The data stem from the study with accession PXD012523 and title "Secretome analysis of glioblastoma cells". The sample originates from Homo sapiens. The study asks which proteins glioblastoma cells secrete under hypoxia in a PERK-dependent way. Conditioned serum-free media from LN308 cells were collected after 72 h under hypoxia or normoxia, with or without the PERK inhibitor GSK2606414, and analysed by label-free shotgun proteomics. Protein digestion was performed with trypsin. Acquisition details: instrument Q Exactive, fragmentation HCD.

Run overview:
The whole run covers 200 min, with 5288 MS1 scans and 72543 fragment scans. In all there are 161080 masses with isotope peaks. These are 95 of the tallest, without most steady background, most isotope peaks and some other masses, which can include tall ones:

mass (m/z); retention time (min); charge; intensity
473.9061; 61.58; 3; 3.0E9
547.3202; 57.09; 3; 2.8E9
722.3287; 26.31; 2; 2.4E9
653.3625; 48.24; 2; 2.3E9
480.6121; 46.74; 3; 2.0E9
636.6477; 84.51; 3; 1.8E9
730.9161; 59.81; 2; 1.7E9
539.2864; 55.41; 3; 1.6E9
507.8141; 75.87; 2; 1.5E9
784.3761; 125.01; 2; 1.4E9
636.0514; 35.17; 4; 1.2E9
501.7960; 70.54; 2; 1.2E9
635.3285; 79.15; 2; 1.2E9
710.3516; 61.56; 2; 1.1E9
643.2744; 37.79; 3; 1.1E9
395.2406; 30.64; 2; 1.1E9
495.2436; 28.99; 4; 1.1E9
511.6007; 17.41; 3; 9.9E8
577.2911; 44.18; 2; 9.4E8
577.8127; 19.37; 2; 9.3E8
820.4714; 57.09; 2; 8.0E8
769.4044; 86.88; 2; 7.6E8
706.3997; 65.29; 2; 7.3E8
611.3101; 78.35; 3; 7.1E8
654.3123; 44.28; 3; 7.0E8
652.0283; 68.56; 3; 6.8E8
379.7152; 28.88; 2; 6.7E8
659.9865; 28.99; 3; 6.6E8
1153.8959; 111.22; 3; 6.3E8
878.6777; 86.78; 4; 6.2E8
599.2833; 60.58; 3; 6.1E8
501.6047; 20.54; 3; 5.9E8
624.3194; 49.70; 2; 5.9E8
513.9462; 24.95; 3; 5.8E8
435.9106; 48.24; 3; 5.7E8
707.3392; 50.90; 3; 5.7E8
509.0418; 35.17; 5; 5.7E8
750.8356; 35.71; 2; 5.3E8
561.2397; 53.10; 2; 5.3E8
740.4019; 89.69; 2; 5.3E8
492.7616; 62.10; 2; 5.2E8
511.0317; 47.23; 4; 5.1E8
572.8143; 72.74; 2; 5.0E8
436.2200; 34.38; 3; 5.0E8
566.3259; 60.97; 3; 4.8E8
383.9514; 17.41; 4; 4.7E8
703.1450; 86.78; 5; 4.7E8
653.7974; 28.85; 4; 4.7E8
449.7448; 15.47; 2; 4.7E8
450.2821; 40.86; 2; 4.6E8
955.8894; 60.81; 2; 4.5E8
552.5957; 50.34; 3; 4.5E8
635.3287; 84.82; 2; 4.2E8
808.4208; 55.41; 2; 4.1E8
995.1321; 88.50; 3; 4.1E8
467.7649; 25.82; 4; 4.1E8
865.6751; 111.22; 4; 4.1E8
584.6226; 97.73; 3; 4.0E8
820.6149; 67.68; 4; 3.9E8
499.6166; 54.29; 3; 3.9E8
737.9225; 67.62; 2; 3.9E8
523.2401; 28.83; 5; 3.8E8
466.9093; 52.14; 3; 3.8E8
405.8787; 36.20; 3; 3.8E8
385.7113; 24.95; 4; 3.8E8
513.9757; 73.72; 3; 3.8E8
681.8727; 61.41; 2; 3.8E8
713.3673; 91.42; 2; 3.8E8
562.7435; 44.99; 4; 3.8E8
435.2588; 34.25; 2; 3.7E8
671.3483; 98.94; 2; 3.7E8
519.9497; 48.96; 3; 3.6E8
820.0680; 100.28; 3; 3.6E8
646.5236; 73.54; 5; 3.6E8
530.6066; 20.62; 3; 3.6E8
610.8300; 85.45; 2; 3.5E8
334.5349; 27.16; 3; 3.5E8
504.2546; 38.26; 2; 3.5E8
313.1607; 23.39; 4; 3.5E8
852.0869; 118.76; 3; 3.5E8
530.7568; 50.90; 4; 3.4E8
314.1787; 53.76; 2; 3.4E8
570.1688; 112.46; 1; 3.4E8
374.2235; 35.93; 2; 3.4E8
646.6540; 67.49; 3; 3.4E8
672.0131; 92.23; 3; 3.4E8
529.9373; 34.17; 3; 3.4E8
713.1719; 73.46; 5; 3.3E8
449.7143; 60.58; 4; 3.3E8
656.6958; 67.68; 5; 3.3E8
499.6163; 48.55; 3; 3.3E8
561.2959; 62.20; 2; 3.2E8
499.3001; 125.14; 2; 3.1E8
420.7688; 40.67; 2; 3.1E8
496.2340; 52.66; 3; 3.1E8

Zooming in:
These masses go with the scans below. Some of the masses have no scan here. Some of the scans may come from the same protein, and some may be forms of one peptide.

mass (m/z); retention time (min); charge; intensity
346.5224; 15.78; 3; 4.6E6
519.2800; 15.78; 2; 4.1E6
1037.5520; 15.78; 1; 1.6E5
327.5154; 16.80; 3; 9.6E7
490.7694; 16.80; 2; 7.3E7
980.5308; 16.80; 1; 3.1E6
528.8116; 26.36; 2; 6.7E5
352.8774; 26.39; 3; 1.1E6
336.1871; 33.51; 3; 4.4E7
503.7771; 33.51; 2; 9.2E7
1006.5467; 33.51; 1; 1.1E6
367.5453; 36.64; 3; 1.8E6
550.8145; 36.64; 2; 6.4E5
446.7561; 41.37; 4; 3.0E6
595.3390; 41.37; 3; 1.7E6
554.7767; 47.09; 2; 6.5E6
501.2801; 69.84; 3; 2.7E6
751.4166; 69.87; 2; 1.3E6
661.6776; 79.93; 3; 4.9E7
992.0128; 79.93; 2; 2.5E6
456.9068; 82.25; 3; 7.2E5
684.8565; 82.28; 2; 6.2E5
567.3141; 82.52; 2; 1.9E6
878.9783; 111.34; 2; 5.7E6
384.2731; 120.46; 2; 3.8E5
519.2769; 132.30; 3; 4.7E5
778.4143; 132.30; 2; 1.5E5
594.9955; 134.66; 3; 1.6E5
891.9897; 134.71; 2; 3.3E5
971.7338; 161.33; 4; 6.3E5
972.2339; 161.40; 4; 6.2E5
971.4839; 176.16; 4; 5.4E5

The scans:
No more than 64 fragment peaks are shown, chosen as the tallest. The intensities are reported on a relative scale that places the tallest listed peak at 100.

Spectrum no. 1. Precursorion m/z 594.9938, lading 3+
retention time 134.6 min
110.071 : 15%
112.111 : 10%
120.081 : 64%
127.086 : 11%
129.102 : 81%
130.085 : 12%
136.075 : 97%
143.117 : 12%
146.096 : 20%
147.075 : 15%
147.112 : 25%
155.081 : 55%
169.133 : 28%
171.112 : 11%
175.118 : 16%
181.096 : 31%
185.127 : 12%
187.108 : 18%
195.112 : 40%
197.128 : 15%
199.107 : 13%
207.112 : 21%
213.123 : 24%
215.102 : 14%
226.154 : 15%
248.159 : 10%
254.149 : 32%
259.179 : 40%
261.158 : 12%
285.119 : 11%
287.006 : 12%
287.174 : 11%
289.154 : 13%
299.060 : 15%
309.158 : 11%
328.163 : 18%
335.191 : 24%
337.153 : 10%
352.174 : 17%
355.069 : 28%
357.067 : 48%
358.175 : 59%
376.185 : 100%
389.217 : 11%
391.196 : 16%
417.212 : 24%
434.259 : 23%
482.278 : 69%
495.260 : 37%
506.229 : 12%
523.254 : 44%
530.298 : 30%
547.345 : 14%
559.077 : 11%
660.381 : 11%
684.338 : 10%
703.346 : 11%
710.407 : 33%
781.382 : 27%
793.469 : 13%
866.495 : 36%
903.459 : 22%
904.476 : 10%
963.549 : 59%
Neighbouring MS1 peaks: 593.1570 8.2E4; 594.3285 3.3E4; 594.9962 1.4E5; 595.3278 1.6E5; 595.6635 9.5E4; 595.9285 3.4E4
Fragment annotation:
147.112  y1
248.159  y2
335.191  y3
434.259  y4
547.345  y5
710.407  y6
866.495  y8
963.549  y9
482.278  y9++
213.123  b2
376.185  b3
523.254  b4
129.102  y1-H2O
130.085  y1-NH3
195.112  b2-H2O
358.175  b3-H2O
703.346  b6-H2O
185.127  a2
495.260  a4
127.086  internal-PG-CO
155.081  internal-PG
169.133  internal-VP-CO
171.112  internal-PT-CO
181.096  internal-PT-H2O
187.108  internal-VS
197.128  internal-VP
199.107  internal-PT
254.149  internal-VPG
417.212  internal-PGVY
530.298  internal-PGVYI
120.081  imm F
136.075  imm Y
Peptide candidates:
1. [Delta:H(2)C(2)]-VSYFPTVPGVYIVSTK, 90%
Protein: Filamin-B (FLNB, O75369)

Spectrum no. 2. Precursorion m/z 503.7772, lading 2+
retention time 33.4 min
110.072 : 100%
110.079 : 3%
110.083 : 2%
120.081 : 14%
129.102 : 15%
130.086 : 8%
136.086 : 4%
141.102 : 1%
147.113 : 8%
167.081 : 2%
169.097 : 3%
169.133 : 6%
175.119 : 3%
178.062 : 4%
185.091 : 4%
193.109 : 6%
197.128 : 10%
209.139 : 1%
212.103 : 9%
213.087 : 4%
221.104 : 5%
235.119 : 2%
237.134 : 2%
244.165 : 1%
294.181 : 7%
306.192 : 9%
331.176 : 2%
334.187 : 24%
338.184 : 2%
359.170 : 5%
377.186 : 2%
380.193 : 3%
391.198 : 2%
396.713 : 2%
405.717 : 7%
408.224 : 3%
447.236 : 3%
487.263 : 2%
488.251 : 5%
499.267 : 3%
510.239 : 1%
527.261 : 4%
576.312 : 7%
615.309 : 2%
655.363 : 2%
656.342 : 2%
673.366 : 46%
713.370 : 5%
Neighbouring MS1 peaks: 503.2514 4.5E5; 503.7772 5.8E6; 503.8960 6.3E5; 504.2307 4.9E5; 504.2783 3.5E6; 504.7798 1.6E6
Fragment annotation:
147.113  y1
294.181  y2
408.224  y3
576.312  y5
673.366  y6
405.717  y7++
197.128  b2
334.187  b3
713.370  b7
129.102  y1-H2O
130.086  y1-NH3
391.198  y3-NH3
487.263  y4-H2O
488.251  y4-NH3
656.342  y6-NH3
169.133  a2
306.192  a3
141.102  internal-PA-CO
169.097  internal-PA
212.103  internal-PN
235.119  internal-HP
359.170  internal-PNF
380.193  internal-PAPN
527.261  internal-PAPNF
110.072  imm H
120.081  imm F
Peptide candidates:
1. [Delta:H(2)C(2)]-IGHPAPNFK, 85%
2. something unlisted, 15%
Protein: Peroxiredoxin-1 (PRDX1, Q06830)

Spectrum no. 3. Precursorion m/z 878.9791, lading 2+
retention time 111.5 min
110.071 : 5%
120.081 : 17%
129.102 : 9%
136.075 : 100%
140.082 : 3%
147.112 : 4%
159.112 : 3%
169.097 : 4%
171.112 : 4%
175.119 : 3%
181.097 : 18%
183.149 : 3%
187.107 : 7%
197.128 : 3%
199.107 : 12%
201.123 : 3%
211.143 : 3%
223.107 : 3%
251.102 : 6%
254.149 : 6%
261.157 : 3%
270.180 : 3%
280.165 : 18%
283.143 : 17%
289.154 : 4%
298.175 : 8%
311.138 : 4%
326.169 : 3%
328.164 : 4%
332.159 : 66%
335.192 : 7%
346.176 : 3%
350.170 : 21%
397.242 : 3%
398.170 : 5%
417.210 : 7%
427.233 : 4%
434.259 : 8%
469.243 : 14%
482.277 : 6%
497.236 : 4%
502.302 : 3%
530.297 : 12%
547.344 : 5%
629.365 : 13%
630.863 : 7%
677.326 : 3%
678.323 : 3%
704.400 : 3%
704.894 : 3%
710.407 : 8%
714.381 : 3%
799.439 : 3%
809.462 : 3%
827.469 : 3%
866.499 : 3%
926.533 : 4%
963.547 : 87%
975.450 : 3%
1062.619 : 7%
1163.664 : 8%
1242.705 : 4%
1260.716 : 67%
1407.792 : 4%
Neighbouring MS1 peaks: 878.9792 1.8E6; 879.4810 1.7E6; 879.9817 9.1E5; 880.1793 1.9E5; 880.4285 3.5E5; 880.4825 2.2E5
Compared with scan 1, the neutral mass is about 26.02 Da lighter. Recurring here: that scan's y1, y3, y4, y5, y6, y8, y9 and y9++. Moved by the same mass: scan 1's b2 to 187.107, b3 to 350.170, b4 to 497.236.
Fragment annotation:
147.112  y1
335.192  y3
434.259  y4
547.344  y5
710.407  y6
866.499  y8
963.547  y9
482.277  y9++
1062.619  y10
1163.664  y11
1260.716  y12
630.863  y12++
1407.792  y13
704.400  y13++
187.107  b2
350.170  b3
497.236  b4
129.102  y1-H2O
1242.705  y12-H2O
169.097  b2-H2O
332.159  b3-H2O
677.326  b6-H2O
159.112  a2
469.243  a4
171.112  internal-PT-CO
181.097  internal-PT-H2O
197.128  internal-VP
199.107  internal-PT
201.123  internal-TV
223.107  internal-SY-CO
251.102  internal-SY
254.149  internal-VPG
280.165  internal-PTV-H2O
283.143  internal-YF-CO
298.175  internal-PTV
311.138  internal-YF
328.164  internal-FPT-H2O
346.176  internal-FPT
398.170  internal-SYF
417.210  internal-PGVY
530.297  internal-PGVYI
629.365  internal-PGVYIV
120.081  imm F
136.075  imm Y
Peptide candidates:
1. VSYFPTVPGVYIVSTK, 99%
Protein: Filamin-B (FLNB, O75369)

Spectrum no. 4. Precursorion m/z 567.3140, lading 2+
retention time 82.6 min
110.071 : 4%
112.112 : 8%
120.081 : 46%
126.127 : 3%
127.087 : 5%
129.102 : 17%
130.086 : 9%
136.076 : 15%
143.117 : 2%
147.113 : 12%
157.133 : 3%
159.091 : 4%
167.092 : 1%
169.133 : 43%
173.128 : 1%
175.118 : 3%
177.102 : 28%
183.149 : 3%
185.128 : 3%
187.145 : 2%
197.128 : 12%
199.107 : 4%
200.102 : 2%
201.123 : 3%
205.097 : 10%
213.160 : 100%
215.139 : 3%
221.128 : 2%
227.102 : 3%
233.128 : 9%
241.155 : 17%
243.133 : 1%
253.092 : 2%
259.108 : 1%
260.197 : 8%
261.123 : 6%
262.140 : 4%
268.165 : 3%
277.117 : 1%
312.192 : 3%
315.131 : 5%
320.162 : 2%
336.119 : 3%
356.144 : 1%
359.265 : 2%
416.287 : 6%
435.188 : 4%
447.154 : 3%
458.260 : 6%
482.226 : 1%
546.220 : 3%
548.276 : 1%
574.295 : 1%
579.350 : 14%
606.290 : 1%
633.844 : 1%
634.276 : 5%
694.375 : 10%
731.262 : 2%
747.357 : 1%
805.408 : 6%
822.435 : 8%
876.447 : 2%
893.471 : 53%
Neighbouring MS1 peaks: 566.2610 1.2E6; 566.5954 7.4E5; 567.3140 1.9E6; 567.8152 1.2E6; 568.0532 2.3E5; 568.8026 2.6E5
Fragment annotation:
147.113  y1
260.197  y2
359.265  y3
416.287  y4
579.350  y5
694.375  y6
822.435  y7
893.471  y8
241.155  b2
312.192  b3
129.102  y1-H2O
130.086  y1-NH3
805.408  y7-NH3
876.447  y8-NH3
213.160  a2
157.133  internal-IA-CO
185.128  internal-IA
200.102  internal-AQ
315.131  internal-AQD
320.162  internal-YGV
336.119  internal-DYG
435.188  internal-DYGV
136.076  imm Y
Peptide candidates:
1. [Delta:H(2)C(2)]-TIAQDYGVLK, 85%
2. something unlisted, 15%
Protein: Peroxiredoxin-1 (PRDX1, Q06830)

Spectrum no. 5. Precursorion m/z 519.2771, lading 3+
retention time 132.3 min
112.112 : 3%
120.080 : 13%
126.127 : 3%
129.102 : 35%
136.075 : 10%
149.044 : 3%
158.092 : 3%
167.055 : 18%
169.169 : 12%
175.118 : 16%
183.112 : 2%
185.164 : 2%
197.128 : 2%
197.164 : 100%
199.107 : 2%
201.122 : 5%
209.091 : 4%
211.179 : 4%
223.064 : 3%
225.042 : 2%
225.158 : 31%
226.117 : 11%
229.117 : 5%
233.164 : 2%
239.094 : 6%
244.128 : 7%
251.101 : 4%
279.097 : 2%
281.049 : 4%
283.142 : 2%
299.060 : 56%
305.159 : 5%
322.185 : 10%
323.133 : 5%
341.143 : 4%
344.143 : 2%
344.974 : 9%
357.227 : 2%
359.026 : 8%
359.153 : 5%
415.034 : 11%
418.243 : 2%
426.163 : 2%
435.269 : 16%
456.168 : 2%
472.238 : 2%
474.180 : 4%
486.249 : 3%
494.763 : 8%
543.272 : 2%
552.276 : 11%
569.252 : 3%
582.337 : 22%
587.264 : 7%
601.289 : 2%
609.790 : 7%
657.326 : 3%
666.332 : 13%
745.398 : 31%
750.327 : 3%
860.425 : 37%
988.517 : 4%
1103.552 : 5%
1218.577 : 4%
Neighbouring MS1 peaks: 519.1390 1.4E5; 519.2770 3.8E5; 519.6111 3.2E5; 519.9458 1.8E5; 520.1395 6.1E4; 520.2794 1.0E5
Fragment annotation:
175.118  y1
322.185  y2
435.269  y3
582.337  y4
745.398  y5
860.425  y6
988.517  y7
494.763  y7++
1103.552  y8
552.276  y8++
1218.577  y9
609.790  y9++
666.332  y10++
225.158  b2
158.092  y1-NH3
305.159  y2-NH3
418.243  y3-NH3
486.249  y7-NH3++
543.272  y8-H2O++
657.326  y10-H2O++
197.164  a2
201.122  internal-LD-CO
229.117  internal-LD
244.128  internal-DK
251.101  internal-DY-CO
279.097  internal-DY
344.143  internal-LDD
359.153  internal-DDK
426.163  internal-DYF
472.238  internal-LDDK
474.180  internal-DDKD
120.080  imm F
136.075  imm Y
Peptide candidates:
1. [Delta:H(2)C(2)]-VVLDDKDYFLFR, 85%
2. something unlisted, 15%
Protein: 10 kDa heat shock protein, mitochondrial (HSPE1, P61604)

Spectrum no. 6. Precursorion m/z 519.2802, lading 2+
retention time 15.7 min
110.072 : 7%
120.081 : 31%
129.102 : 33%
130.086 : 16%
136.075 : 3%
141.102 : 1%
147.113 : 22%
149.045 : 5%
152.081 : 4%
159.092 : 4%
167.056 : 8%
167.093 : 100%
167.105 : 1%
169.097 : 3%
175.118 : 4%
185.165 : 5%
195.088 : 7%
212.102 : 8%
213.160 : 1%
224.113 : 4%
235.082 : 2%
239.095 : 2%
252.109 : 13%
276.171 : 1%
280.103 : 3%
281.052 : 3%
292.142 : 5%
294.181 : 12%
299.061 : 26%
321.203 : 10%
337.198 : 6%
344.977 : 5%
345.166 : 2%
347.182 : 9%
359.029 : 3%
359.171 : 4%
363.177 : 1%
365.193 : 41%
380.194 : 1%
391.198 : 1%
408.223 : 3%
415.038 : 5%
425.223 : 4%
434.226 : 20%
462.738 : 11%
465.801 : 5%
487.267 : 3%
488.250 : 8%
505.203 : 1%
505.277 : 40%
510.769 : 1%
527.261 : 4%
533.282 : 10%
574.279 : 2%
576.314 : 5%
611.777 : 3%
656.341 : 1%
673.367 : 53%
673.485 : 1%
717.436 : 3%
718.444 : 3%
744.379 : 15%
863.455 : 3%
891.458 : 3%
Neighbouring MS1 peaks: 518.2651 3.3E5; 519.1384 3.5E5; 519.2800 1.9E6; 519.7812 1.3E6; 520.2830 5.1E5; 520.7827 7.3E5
Relative to scan 2, this peptide measures about 31.01 Da heavier. Recurring here: that scan's y1, y2, y3, y5 and y6. Shifted by that mass: that scan's b3 to 365.193, b7 to 744.379.
Fragment annotation:
147.113  y1
294.181  y2
408.223  y3
505.277  y4
576.314  y5
673.367  y6
434.226  y7++
462.738  y8++
365.193  b3
533.282  b5
744.379  b7
129.102  y1-H2O
130.086  y1-NH3
276.171  y2-H2O
391.198  y3-NH3
487.267  y4-H2O
488.250  y4-NH3
656.341  y6-NH3
347.182  b3-H2O
337.198  a3
510.769  precursor-NH3++
141.102  internal-PA-CO
169.097  internal-PA
212.102  internal-PN
224.113  internal-GH[Carbamidomethyl]-CO
252.109  internal-GH[Carbamidomethyl]
292.142  internal-H[Carbamidomethyl]P
359.171  internal-PNF
363.177  internal-H[Carbamidomethyl]PA
380.194  internal-PAPN
527.261  internal-PAPNF
110.072  imm H
120.081  imm F
Peptide candidates:
1. IGH[Carbamidomethyl]PAPNFK, 85%
2. something unlisted, 15%
Protein: Peroxiredoxin-1 (PRDX1, Q06830)

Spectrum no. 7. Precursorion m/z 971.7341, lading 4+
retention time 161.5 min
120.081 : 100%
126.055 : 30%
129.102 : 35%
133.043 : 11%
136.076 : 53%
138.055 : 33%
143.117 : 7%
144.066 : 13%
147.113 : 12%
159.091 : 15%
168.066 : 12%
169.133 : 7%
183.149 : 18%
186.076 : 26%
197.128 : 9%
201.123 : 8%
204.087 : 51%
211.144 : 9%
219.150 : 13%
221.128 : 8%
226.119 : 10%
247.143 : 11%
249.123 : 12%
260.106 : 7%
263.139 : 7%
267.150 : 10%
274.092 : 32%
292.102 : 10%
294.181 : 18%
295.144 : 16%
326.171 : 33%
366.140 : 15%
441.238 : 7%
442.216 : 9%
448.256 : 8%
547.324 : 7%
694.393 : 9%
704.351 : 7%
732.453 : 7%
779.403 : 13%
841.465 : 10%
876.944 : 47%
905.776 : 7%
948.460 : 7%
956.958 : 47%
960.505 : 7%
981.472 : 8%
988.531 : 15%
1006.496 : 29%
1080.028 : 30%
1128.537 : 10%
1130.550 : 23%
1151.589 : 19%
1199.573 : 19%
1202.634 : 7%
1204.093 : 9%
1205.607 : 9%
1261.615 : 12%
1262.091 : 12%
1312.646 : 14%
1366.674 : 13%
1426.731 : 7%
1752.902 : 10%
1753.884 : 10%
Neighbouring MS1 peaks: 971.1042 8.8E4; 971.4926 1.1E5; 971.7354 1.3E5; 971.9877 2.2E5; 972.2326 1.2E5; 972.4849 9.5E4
Fragment annotation:
147.113  y1
294.181  y2
779.403  y6
981.472  y8
1128.537  y9
1199.573  y10
1312.646  y11
1752.902  y15
876.944  y15++
956.958  y16++
1006.496  y17++
1080.028  y18++
1130.550  y19++
1204.093  y20++
1261.615  y21++
1366.674  y23++
448.256  b4
547.324  b5
694.393  b6
841.465  b7
988.531  b8
1151.589  b9
129.102  y1-H2O
948.460  y16-NH3++
183.149  internal-PL-CO
211.144  internal-PL
219.150  internal-VF-CO
221.128  internal-FT-CO
247.143  internal-VF
249.123  internal-FT
260.106  internal-VC[Carbamidomethyl]
263.139  internal-YV
267.150  internal-FF-CO
295.144  internal-FF
326.171  internal-PLD
441.238  internal-PTEI
442.216  internal-FFF
120.081  imm F
133.043  imm C(cam)
136.076  imm Y
Peptide candidates:
1. GKYVVFFFYPLDFTFVC[Carbamidomethyl]PTEIIAFSDRAEEFK selected as M+1, 99%
Protein: Peroxiredoxin-1 (PRDX1, Q06830)

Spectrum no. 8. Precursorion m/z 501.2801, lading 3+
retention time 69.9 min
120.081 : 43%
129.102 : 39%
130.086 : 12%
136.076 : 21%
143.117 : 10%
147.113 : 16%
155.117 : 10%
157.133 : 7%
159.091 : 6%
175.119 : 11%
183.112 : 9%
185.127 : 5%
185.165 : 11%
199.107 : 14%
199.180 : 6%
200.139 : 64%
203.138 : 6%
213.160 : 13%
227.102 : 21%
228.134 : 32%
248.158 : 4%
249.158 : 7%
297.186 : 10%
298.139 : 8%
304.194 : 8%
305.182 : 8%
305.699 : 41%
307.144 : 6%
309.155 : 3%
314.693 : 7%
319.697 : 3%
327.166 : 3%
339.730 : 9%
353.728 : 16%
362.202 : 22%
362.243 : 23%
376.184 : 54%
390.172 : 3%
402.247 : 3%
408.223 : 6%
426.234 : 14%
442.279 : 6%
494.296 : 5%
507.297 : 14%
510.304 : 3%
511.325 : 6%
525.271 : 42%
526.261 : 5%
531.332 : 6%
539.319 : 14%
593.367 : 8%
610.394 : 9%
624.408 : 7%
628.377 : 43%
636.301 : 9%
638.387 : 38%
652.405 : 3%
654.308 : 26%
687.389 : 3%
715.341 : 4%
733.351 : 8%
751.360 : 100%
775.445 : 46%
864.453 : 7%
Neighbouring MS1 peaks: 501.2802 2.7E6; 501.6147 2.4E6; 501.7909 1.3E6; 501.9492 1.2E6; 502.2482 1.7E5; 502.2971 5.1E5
Fragment annotation:
147.113  y1
248.158  y2
305.182  y3
362.202  y4
525.271  y5
654.308  y6
751.360  y7
376.184  y7++
183.112  b2
298.139  b3
426.234  b4
638.387  b6
319.697  b6++
129.102  y1-H2O
130.086  y1-NH3
636.301  y6-H2O
733.351  y7-H2O
408.223  b4-H2O
507.297  b5-H2O
155.117  a2
610.394  a6
185.165  internal-VL-CO
199.107  internal-PE-CO
213.160  internal-VL
227.102  internal-PE
136.076  imm Y
Peptide candidates:
1. [Delta:H(2)C(2)]-VGDKVLLPEYGGTK, 85%
2. something unlisted, 15%
Protein: 10 kDa heat shock protein, mitochondrial (HSPE1, P61604)

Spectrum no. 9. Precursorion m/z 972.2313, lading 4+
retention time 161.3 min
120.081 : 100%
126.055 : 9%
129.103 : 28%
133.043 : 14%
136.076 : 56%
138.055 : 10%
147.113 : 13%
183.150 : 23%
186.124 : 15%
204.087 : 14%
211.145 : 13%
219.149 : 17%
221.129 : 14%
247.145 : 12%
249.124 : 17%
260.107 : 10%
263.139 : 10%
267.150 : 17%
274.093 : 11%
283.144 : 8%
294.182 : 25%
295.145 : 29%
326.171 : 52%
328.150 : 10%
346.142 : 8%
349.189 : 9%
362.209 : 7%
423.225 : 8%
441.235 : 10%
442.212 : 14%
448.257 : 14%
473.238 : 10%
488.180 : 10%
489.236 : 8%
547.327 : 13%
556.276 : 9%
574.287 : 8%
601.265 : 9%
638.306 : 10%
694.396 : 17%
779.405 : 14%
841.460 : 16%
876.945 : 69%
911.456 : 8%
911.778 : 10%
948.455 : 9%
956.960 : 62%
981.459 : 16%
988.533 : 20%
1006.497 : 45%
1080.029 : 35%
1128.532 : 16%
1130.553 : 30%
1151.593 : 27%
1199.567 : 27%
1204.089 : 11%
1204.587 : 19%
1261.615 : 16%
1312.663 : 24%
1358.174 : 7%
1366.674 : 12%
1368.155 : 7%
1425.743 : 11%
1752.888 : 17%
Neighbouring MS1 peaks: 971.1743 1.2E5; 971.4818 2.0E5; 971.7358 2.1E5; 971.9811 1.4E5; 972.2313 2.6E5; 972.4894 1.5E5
Fragment annotation:
147.113  y1
294.182  y2
423.225  y3
779.405  y6
981.459  y8
1128.532  y9
1199.567  y10
1312.663  y11
1425.743  y12
1752.888  y15
876.945  y15++
956.960  y16++
638.306  y16+++
1006.497  y17++
1080.029  y18++
1130.553  y19++
1204.089  y20++
1261.615  y21++
1366.674  y23++
911.456  y23+++
186.124  b2
349.189  b3
448.257  b4
547.327  b5
694.396  b6
841.460  b7
988.533  b8
1151.593  b9
129.103  y1-H2O
948.455  y16-NH3++
183.150  internal-PL-CO
211.145  internal-PL
219.149  internal-VF-CO
221.129  internal-FT-CO
247.145  internal-VF
249.124  internal-FT
260.107  internal-VC[Carbamidomethyl]
263.139  internal-YV
267.150  internal-FF-CO
295.145  internal-FF
326.171  internal-PLD
328.150  internal-PTE
362.209  internal-YVV
441.235  internal-PTEI
442.212  internal-FFF
473.238  internal-PLDF
488.180  internal-C[Carbamidomethyl]PTE
489.236  internal-YPLD
574.287  internal-PLDFT
120.081  imm F
133.043  imm C(cam)
136.076  imm Y
1204.587  y20++ iso1
Peptide candidates:
1. GKYVVFFFYPLDFTFVC[Carbamidomethyl]PTEIIAFSDRAEEFK selected as M+3, 90%
Protein: Peroxiredoxin-1 (PRDX1, Q06830)

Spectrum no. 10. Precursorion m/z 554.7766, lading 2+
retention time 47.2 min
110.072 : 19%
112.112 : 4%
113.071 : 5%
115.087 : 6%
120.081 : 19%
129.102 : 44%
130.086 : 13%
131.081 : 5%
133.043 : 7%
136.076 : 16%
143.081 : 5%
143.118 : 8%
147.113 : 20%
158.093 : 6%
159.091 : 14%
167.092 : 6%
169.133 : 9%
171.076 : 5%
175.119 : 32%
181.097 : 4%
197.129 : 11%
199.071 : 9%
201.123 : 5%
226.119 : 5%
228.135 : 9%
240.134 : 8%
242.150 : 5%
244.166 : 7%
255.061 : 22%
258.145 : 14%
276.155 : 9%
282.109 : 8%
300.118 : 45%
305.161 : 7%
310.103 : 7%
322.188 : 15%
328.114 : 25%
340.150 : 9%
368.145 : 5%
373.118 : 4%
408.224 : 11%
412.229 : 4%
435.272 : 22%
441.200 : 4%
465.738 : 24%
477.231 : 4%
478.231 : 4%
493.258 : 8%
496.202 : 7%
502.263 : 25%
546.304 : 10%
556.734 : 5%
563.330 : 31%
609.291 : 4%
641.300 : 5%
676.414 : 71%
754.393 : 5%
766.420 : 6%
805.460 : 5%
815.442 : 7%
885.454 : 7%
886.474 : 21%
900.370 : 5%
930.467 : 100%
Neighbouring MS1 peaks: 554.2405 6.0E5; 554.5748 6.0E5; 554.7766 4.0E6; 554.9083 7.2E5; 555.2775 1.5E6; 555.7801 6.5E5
Fragment annotation: -
Peptide candidates: none found

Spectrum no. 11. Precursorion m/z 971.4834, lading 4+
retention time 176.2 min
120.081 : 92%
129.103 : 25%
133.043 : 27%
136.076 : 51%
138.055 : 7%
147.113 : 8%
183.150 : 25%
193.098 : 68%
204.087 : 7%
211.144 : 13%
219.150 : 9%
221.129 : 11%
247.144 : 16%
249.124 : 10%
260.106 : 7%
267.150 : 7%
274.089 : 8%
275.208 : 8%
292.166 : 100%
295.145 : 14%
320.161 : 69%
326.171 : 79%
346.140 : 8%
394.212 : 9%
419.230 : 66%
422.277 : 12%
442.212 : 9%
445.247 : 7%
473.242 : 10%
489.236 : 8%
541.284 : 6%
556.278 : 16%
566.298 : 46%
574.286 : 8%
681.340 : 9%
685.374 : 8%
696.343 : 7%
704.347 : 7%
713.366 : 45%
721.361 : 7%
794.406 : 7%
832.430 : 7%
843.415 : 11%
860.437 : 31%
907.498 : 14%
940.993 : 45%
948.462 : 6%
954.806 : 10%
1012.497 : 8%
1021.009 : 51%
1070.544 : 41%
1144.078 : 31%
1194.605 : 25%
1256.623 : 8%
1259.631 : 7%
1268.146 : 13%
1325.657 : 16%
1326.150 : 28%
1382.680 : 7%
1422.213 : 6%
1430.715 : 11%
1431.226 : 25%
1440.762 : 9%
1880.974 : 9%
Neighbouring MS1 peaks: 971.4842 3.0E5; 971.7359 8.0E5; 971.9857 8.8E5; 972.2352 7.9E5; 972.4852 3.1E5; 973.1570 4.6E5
Fragment annotation:
147.113  y1
275.208  y2
422.277  y3
907.498  y7
1256.623  y10
1440.762  y12
1880.974  y16
940.993  y16++
1021.009  y17++
1070.544  y18++
1144.078  y19++
1194.605  y20++
1268.146  y21++
1325.657  y22++
1430.715  y24++
320.161  b2
419.230  b3
566.298  b4
713.366  b5
860.437  b6
129.103  y1-H2O
445.247  y7-H2O++
1012.497  y17-NH3++
1259.631  y21-NH3++
1422.213  y24-NH3++
193.098  a1
292.166  a2
685.374  a5
183.150  internal-PL-CO
211.144  internal-PL
219.150  internal-VF-CO
221.129  internal-FT-CO
247.144  internal-VF
249.124  internal-FT
260.106  internal-VC[Carbamidomethyl]
267.150  internal-FF-CO
295.145  internal-FF
326.171  internal-PLD
394.212  internal-VFF
442.212  internal-FFF
473.242  internal-PLDF
489.236  internal-YPLD
541.284  internal-VFFF
574.286  internal-PLDFT
721.361  internal-PLDFTF
120.081  imm F
133.043  imm C(cam)
136.076  imm Y
1326.150  y22++ iso1
1431.226  y24++ iso1
Peptide candidates:
1. [Carbamidomethyl]-YVVFFFYPLDFTFVC[Carbamidomethyl]PTEIIAFSDRAEEFKK, 75%
2. something unlisted, 25%
Protein: Peroxiredoxin-1 (PRDX1, Q06830), if the peptide is right

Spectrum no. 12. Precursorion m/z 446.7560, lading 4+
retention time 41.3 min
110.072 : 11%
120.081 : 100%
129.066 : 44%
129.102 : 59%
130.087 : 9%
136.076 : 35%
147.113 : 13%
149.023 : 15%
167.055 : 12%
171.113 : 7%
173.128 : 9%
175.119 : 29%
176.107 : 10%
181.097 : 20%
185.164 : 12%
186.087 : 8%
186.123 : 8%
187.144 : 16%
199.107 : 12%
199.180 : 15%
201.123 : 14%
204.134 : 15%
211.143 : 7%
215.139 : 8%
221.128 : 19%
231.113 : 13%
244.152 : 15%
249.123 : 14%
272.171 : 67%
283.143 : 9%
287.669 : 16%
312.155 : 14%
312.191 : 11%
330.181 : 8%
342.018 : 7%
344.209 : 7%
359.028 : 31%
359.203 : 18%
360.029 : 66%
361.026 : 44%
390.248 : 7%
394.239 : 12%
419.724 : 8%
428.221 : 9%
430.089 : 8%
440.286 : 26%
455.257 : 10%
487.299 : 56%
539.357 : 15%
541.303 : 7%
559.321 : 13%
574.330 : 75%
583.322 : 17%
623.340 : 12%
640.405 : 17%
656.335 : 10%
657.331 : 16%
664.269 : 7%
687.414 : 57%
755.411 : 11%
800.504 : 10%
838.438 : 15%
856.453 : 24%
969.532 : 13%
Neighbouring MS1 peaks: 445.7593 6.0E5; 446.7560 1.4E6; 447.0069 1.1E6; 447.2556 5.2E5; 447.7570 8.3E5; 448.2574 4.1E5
Fragment annotation:
147.113  y1
390.248  y3
487.299  y4
244.152  y4++
574.330  y5
287.669  y5++
687.414  y6
344.209  y6++
800.504  y7
129.066  b2
186.087  b3
129.102  y1-H2O
130.087  y1-NH3
Peptide candidates:
1. GAGGQGKLDVTILSPSRK, 90%
Protein: Filamin-B (FLNB, O75369)

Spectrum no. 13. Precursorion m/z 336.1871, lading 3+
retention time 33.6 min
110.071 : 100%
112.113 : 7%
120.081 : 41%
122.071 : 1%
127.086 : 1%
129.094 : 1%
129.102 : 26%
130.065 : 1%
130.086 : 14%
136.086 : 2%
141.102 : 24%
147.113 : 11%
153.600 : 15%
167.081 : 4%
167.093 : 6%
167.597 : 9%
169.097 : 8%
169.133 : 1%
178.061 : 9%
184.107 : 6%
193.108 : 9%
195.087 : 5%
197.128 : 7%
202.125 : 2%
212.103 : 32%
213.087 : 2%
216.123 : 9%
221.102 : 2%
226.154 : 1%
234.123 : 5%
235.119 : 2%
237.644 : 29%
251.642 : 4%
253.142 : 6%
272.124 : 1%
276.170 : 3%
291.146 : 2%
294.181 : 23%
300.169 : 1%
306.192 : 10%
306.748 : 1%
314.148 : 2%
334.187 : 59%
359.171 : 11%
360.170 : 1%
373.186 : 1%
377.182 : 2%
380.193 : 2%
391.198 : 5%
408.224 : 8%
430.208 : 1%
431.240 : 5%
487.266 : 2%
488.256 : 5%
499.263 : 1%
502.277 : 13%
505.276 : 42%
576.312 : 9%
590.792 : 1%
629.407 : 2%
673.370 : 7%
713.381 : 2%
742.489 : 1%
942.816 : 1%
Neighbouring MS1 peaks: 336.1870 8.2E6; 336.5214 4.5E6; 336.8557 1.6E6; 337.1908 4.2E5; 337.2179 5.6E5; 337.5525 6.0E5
Same neutral mass as scan 2, at another charge and at about the same time. The peaks in common include that scan's b2, b3, y1, y2, y3, y5 and y6.
Fragment annotation:
147.113  y1
294.181  y2
408.224  y3
505.276  y4
253.142  y4++
576.312  y5
673.370  y6
197.128  b2
334.187  b3
167.597  b3++
431.240  b4
216.123  b4++
502.277  b5
251.642  b5++
300.169  b6++
129.102  y1-H2O
130.086  y1-NH3
276.170  y2-H2O
391.198  y3-NH3
487.266  y4-H2O
112.113  a1
169.133  a2
306.192  a3
141.102  internal-PA-CO
167.093  internal-GH-CO
169.097  internal-PA
184.107  internal-PN-CO
195.087  internal-GH
212.103  internal-PN
235.119  internal-HP
359.171  internal-PNF
380.193  internal-PAPN
430.208  internal-APNF
110.071  imm H
120.081  imm F
Peptide candidates:
1. [Delta:H(2)C(2)]-IGHPAPNFK, 85%
2. something unlisted, 15%
Protein: Peroxiredoxin-1 (PRDX1, Q06830)

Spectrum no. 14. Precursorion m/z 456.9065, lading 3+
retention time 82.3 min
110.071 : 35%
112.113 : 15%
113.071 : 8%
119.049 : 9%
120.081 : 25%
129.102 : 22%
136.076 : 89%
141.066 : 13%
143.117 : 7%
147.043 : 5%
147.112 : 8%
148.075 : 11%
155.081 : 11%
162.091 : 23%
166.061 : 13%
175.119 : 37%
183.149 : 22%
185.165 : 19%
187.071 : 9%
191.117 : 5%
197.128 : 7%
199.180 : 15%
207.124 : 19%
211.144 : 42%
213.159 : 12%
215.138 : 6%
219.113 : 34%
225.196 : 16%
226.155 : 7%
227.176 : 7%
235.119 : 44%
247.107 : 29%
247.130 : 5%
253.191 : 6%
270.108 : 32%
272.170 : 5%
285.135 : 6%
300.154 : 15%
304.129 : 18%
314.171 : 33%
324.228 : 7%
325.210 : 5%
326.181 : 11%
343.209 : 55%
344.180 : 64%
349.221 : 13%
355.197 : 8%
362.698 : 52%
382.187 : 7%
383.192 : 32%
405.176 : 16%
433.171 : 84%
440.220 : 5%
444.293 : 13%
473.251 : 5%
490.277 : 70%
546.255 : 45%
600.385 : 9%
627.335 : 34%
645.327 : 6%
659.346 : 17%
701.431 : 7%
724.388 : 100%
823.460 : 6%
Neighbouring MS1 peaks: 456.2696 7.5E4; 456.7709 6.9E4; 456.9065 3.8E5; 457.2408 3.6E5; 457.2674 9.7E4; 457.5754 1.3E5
Fragment annotation:
175.119  y1
343.209  y3
490.277  y4
627.335  y5
314.171  y5++
724.388  y6
362.698  y6++
823.460  y7
247.107  b2
304.129  b3
433.171  b4
546.255  b5
645.327  b6
440.220  b8++
326.181  y3-NH3
473.251  y4-NH3
162.091  a1
219.113  a2
405.176  a4
185.165  internal-LV-CO
187.071  internal-GE
197.128  internal-VP
207.124  internal-PH-CO
213.159  internal-LV
235.119  internal-PH
285.135  internal-HF
300.154  internal-GEL
382.187  internal-PHF
110.071  imm H
120.081  imm F
136.076  imm Y
Peptide candidates:
1. [Delta:H(2)C(2)]-YGGELVPHFPAR, 90%
Protein: Filamin-B (FLNB, O75369)

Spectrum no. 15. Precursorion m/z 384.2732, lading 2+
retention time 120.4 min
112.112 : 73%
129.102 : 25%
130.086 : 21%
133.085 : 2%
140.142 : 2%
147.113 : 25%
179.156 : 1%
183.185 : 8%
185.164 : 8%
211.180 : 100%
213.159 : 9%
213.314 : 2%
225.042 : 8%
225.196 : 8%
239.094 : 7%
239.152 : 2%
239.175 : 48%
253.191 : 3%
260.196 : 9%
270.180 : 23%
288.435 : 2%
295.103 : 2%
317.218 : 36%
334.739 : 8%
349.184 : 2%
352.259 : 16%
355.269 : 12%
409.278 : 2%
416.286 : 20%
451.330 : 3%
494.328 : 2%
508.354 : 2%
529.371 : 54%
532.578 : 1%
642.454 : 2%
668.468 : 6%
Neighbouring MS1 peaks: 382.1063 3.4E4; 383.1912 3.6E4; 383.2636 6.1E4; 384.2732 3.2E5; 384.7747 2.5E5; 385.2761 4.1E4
Fragment annotation:
147.113  y1
260.196  y2
317.218  y3
416.286  y4
529.371  y5
642.454  y6
239.175  b2
352.259  b3
451.330  b4
129.102  y1-H2O
130.086  y1-NH3
211.180  a2
185.164  internal-LV-CO
213.159  internal-LV
270.180  internal-LVG
Peptide candidates:
1. [Delta:H(2)C(2)]-VLLVGLK, 75%
2. something unlisted, 25%
Protein: SUMO-activating enzyme subunit 1 (SAE1, Q9UBE0), if the peptide is right

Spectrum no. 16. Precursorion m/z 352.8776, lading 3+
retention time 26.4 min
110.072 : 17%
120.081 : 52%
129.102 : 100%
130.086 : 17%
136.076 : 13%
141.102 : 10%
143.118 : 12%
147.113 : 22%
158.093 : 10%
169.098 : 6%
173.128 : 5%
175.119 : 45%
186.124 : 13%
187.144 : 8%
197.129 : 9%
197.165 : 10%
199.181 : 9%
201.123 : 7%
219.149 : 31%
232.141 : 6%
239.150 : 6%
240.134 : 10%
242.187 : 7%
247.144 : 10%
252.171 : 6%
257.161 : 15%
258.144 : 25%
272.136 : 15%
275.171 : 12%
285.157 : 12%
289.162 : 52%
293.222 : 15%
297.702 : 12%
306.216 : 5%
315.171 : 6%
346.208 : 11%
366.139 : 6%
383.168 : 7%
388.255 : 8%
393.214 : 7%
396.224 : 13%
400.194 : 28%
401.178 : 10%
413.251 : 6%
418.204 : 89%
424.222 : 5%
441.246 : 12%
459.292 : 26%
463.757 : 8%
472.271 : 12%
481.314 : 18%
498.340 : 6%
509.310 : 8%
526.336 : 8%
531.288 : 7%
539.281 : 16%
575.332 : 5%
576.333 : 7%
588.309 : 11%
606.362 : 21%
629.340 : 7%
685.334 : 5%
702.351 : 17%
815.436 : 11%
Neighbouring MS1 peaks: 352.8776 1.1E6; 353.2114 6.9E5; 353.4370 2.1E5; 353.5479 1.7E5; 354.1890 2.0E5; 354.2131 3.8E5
Fragment annotation:
175.119  y1
289.162  y2
418.204  y3
531.288  y4
588.309  y5
702.351  y6
815.436  y7
472.271  y8++
242.187  b2
526.336  b5
158.093  y1-NH3
272.136  y2-NH3
400.194  y3-H2O
401.178  y3-NH3
685.334  y6-NH3
463.757  y8-NH3++
509.310  b5-NH3
498.340  a5
285.157  internal-LNG
413.251  internal-KLNG
Peptide candidates:
1. IKLNGLENR, 99%
Protein: Filamin-B (FLNB, O75369)

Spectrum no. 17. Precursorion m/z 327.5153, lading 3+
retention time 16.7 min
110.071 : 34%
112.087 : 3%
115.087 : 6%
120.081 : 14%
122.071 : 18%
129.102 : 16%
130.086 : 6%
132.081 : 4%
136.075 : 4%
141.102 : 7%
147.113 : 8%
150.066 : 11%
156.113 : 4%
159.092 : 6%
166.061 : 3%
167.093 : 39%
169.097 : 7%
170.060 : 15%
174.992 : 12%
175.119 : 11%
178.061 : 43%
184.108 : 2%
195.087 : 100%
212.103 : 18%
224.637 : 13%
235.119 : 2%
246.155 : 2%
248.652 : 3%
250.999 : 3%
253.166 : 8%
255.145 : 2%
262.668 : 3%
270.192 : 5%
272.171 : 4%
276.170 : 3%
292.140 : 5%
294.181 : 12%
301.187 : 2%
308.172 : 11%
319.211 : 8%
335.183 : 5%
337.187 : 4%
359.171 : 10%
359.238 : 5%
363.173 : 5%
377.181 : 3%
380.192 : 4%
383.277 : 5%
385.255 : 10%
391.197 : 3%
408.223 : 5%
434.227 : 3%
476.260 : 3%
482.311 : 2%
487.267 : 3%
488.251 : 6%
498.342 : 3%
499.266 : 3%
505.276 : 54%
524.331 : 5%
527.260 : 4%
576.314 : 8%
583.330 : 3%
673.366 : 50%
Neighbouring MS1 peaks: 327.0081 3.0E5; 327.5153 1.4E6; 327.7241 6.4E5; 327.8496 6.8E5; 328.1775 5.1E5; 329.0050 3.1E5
Against scan 6, the neutral mass is about 57.02 Da lighter. Shared peaks include scan 6's y1, y2, y3, y4, y5 and y6. Shifted by that mass, divided by the ion's charge: scan 6's b3 to 308.172, b5 to 476.260, y8++ to 434.227.
Fragment annotation:
147.113  y1
294.181  y2
408.223  y3
505.276  y4
576.314  y5
673.366  y6
337.187  y6++
434.227  y8++
308.172  b3
476.260  b5
129.102  y1-H2O
130.086  y1-NH3
276.170  y2-H2O
391.197  y3-NH3
487.267  y4-H2O
488.251  y4-NH3
292.140  internal-GHP
359.171  internal-PNF
380.192  internal-PAPN
527.260  internal-PAPNF
110.071  imm H
120.081  imm F
Peptide candidates:
1. IGHPAPNFK, 99%
Protein: Peroxiredoxin-1 (PRDX1, Q06830)

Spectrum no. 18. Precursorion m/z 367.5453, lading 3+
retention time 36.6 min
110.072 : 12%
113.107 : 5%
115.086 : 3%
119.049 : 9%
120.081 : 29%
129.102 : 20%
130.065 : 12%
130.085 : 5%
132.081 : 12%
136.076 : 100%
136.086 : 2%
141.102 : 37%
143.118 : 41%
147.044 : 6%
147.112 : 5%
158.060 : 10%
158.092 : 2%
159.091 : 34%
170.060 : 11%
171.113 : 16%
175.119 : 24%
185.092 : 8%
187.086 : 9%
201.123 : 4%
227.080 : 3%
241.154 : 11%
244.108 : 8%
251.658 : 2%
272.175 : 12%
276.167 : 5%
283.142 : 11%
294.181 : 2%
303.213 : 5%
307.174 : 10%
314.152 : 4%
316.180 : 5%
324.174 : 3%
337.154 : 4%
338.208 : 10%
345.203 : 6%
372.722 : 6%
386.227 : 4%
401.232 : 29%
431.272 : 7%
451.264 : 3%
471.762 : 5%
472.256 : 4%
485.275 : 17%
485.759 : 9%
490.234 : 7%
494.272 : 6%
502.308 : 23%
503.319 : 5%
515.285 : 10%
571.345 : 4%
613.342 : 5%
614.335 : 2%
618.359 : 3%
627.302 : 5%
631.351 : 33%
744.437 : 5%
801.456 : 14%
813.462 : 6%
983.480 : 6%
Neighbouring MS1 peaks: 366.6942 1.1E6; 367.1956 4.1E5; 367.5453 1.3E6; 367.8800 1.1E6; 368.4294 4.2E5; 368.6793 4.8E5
Fragment annotation:
175.119  y1
303.213  y2
431.272  y3
502.308  y4
251.658  y4++
631.351  y5
316.180  y5++
744.437  y6
372.722  y6++
801.456  y7
401.232  y7++
494.272  y8++
158.092  y1-NH3
613.342  y5-H2O
307.174  y5-H2O++
485.759  y8-NH3++
272.175  a2
159.091  imm W
Peptide candidates:
1. LWGLEAQKR, 99%
Protein: SUMO-activating enzyme subunit 1 (SAE1, Q9UBE0)

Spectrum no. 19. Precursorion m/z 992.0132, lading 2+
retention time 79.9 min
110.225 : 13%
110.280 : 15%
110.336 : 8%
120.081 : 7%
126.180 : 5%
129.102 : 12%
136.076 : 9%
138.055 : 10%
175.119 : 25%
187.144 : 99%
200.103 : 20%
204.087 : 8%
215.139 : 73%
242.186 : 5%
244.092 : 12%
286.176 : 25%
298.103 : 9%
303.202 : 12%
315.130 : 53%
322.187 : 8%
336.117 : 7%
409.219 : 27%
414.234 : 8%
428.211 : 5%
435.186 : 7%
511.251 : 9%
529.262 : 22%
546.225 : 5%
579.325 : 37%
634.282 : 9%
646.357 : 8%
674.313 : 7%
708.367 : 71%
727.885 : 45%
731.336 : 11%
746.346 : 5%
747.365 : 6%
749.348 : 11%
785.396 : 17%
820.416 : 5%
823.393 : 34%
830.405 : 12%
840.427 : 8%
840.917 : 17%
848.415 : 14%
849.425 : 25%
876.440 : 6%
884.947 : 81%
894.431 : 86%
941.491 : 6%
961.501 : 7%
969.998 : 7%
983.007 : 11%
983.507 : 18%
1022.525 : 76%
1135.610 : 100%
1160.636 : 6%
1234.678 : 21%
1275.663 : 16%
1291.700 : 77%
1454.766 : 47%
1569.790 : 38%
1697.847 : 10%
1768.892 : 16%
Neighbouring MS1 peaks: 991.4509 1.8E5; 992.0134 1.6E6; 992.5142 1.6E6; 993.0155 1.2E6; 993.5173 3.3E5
Fragment annotation:
175.119  y1
322.187  y2
409.219  y3
579.325  y5
708.367  y6
823.393  y7
894.431  y8
1022.525  y9
1135.610  y10
1234.678  y11
1291.700  y12
646.357  y12++
1454.766  y13
727.885  y13++
1569.790  y14
785.396  y14++
1697.847  y15
849.425  y15++
1768.892  y16
884.947  y16++
941.491  y17++
215.139  b2
286.176  b3
414.234  b4
529.262  b5
749.348  b7
848.415  b8
961.501  b9
1160.636  b11
1275.663  b12
840.427  y15-H2O++
840.917  y15-NH3++
876.440  y16-NH3++
511.251  b5-H2O
674.313  b6-H2O
731.336  b7-H2O
830.405  b8-H2O
187.144  a2
820.416  a8
983.007  precursor-H2O++
983.507  precursor-NH3++
200.103  internal-AQ
242.186  internal-LK
244.092  internal-QD
315.130  internal-AQD
336.117  internal-DYG
428.211  internal-IAQD
435.186  internal-DYGV
120.081  imm F
136.076  imm Y
Peptide candidates:
1. TIAQDYGVLKADEGISFR, 99%
Protein: Peroxiredoxin-1 (PRDX1, Q06830)

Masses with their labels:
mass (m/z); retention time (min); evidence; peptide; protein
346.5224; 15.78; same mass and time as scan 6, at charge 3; IGH[Carbamidomethyl]PAPNFK; PRDX1
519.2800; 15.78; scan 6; IGH[Carbamidomethyl]PAPNFK; PRDX1
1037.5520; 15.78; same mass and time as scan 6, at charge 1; IGH[Carbamidomethyl]PAPNFK; PRDX1
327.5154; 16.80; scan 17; IGHPAPNFK; PRDX1
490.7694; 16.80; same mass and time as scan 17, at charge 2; IGHPAPNFK; PRDX1
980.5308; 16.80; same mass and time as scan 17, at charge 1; IGHPAPNFK; PRDX1
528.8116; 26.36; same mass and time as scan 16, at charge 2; IKLNGLENR; FLNB
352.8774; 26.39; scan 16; IKLNGLENR; FLNB
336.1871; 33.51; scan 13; [Delta:H(2)C(2)]-IGHPAPNFK; PRDX1
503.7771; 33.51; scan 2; [Delta:H(2)C(2)]-IGHPAPNFK; PRDX1
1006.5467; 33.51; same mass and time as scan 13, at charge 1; [Delta:H(2)C(2)]-IGHPAPNFK; PRDX1
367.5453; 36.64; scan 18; LWGLEAQKR; SAE1
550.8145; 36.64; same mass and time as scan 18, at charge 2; LWGLEAQKR; SAE1
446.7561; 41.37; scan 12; GAGGQGKLDVTILSPSRK; FLNB
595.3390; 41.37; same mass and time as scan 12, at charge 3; GAGGQGKLDVTILSPSRK; FLNB
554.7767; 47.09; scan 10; no label; -
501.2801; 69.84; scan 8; [Delta:H(2)C(2)]-VGDKVLLPEYGGTK; HSPE1
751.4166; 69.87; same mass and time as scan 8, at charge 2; [Delta:H(2)C(2)]-VGDKVLLPEYGGTK; HSPE1
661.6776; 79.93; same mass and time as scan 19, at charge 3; TIAQDYGVLKADEGISFR; PRDX1
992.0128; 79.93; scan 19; TIAQDYGVLKADEGISFR; PRDX1
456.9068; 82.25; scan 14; [Delta:H(2)C(2)]-YGGELVPHFPAR; FLNB
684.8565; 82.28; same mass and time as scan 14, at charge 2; [Delta:H(2)C(2)]-YGGELVPHFPAR; FLNB
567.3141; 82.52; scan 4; [Delta:H(2)C(2)]-TIAQDYGVLK; PRDX1
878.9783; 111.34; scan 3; VSYFPTVPGVYIVSTK; FLNB
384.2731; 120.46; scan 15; [Delta:H(2)C(2)]-VLLVGLK (uncertain); SAE1, if the peptide is right
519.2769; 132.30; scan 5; [Delta:H(2)C(2)]-VVLDDKDYFLFR; HSPE1
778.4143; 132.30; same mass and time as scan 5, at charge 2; [Delta:H(2)C(2)]-VVLDDKDYFLFR; HSPE1
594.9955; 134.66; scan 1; [Delta:H(2)C(2)]-VSYFPTVPGVYIVSTK; FLNB
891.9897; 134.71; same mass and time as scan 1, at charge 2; [Delta:H(2)C(2)]-VSYFPTVPGVYIVSTK; FLNB
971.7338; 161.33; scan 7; GKYVVFFFYPLDFTFVC[Carbamidomethyl]PTEIIAFSDRAEEFK selected as M+1; PRDX1
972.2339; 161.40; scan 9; GKYVVFFFYPLDFTFVC[Carbamidomethyl]PTEIIAFSDRAEEFK selected as M+3; PRDX1
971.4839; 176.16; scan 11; [Carbamidomethyl]-YVVFFFYPLDFTFVC[Carbamidomethyl]PTEIIAFSDRAEEFKK (uncertain); PRDX1, if the peptide is right

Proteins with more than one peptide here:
- Scans 1, 3, 12, 14 and 16: 4 peptides of Filamin-B (FLNB, O75369). These scans cover residues 947-955, 970-987, 1208-1219 and 2059-2074 of its 2602 residues.
- Scans 2, 4, 6, 7, 9, 13, 17 and 19: 4 peptides of Peroxiredoxin-1 (PRDX1, Q06830). These scans cover residues 8-16, 36-67 and 111-128 of its 199 residues. Scan 11 may belong here too.
- Scans 5 and 8: 2 peptides of 10 kDa heat shock protein, mitochondrial (HSPE1, P61604). These scans cover residues 67-92 of its 102 residues.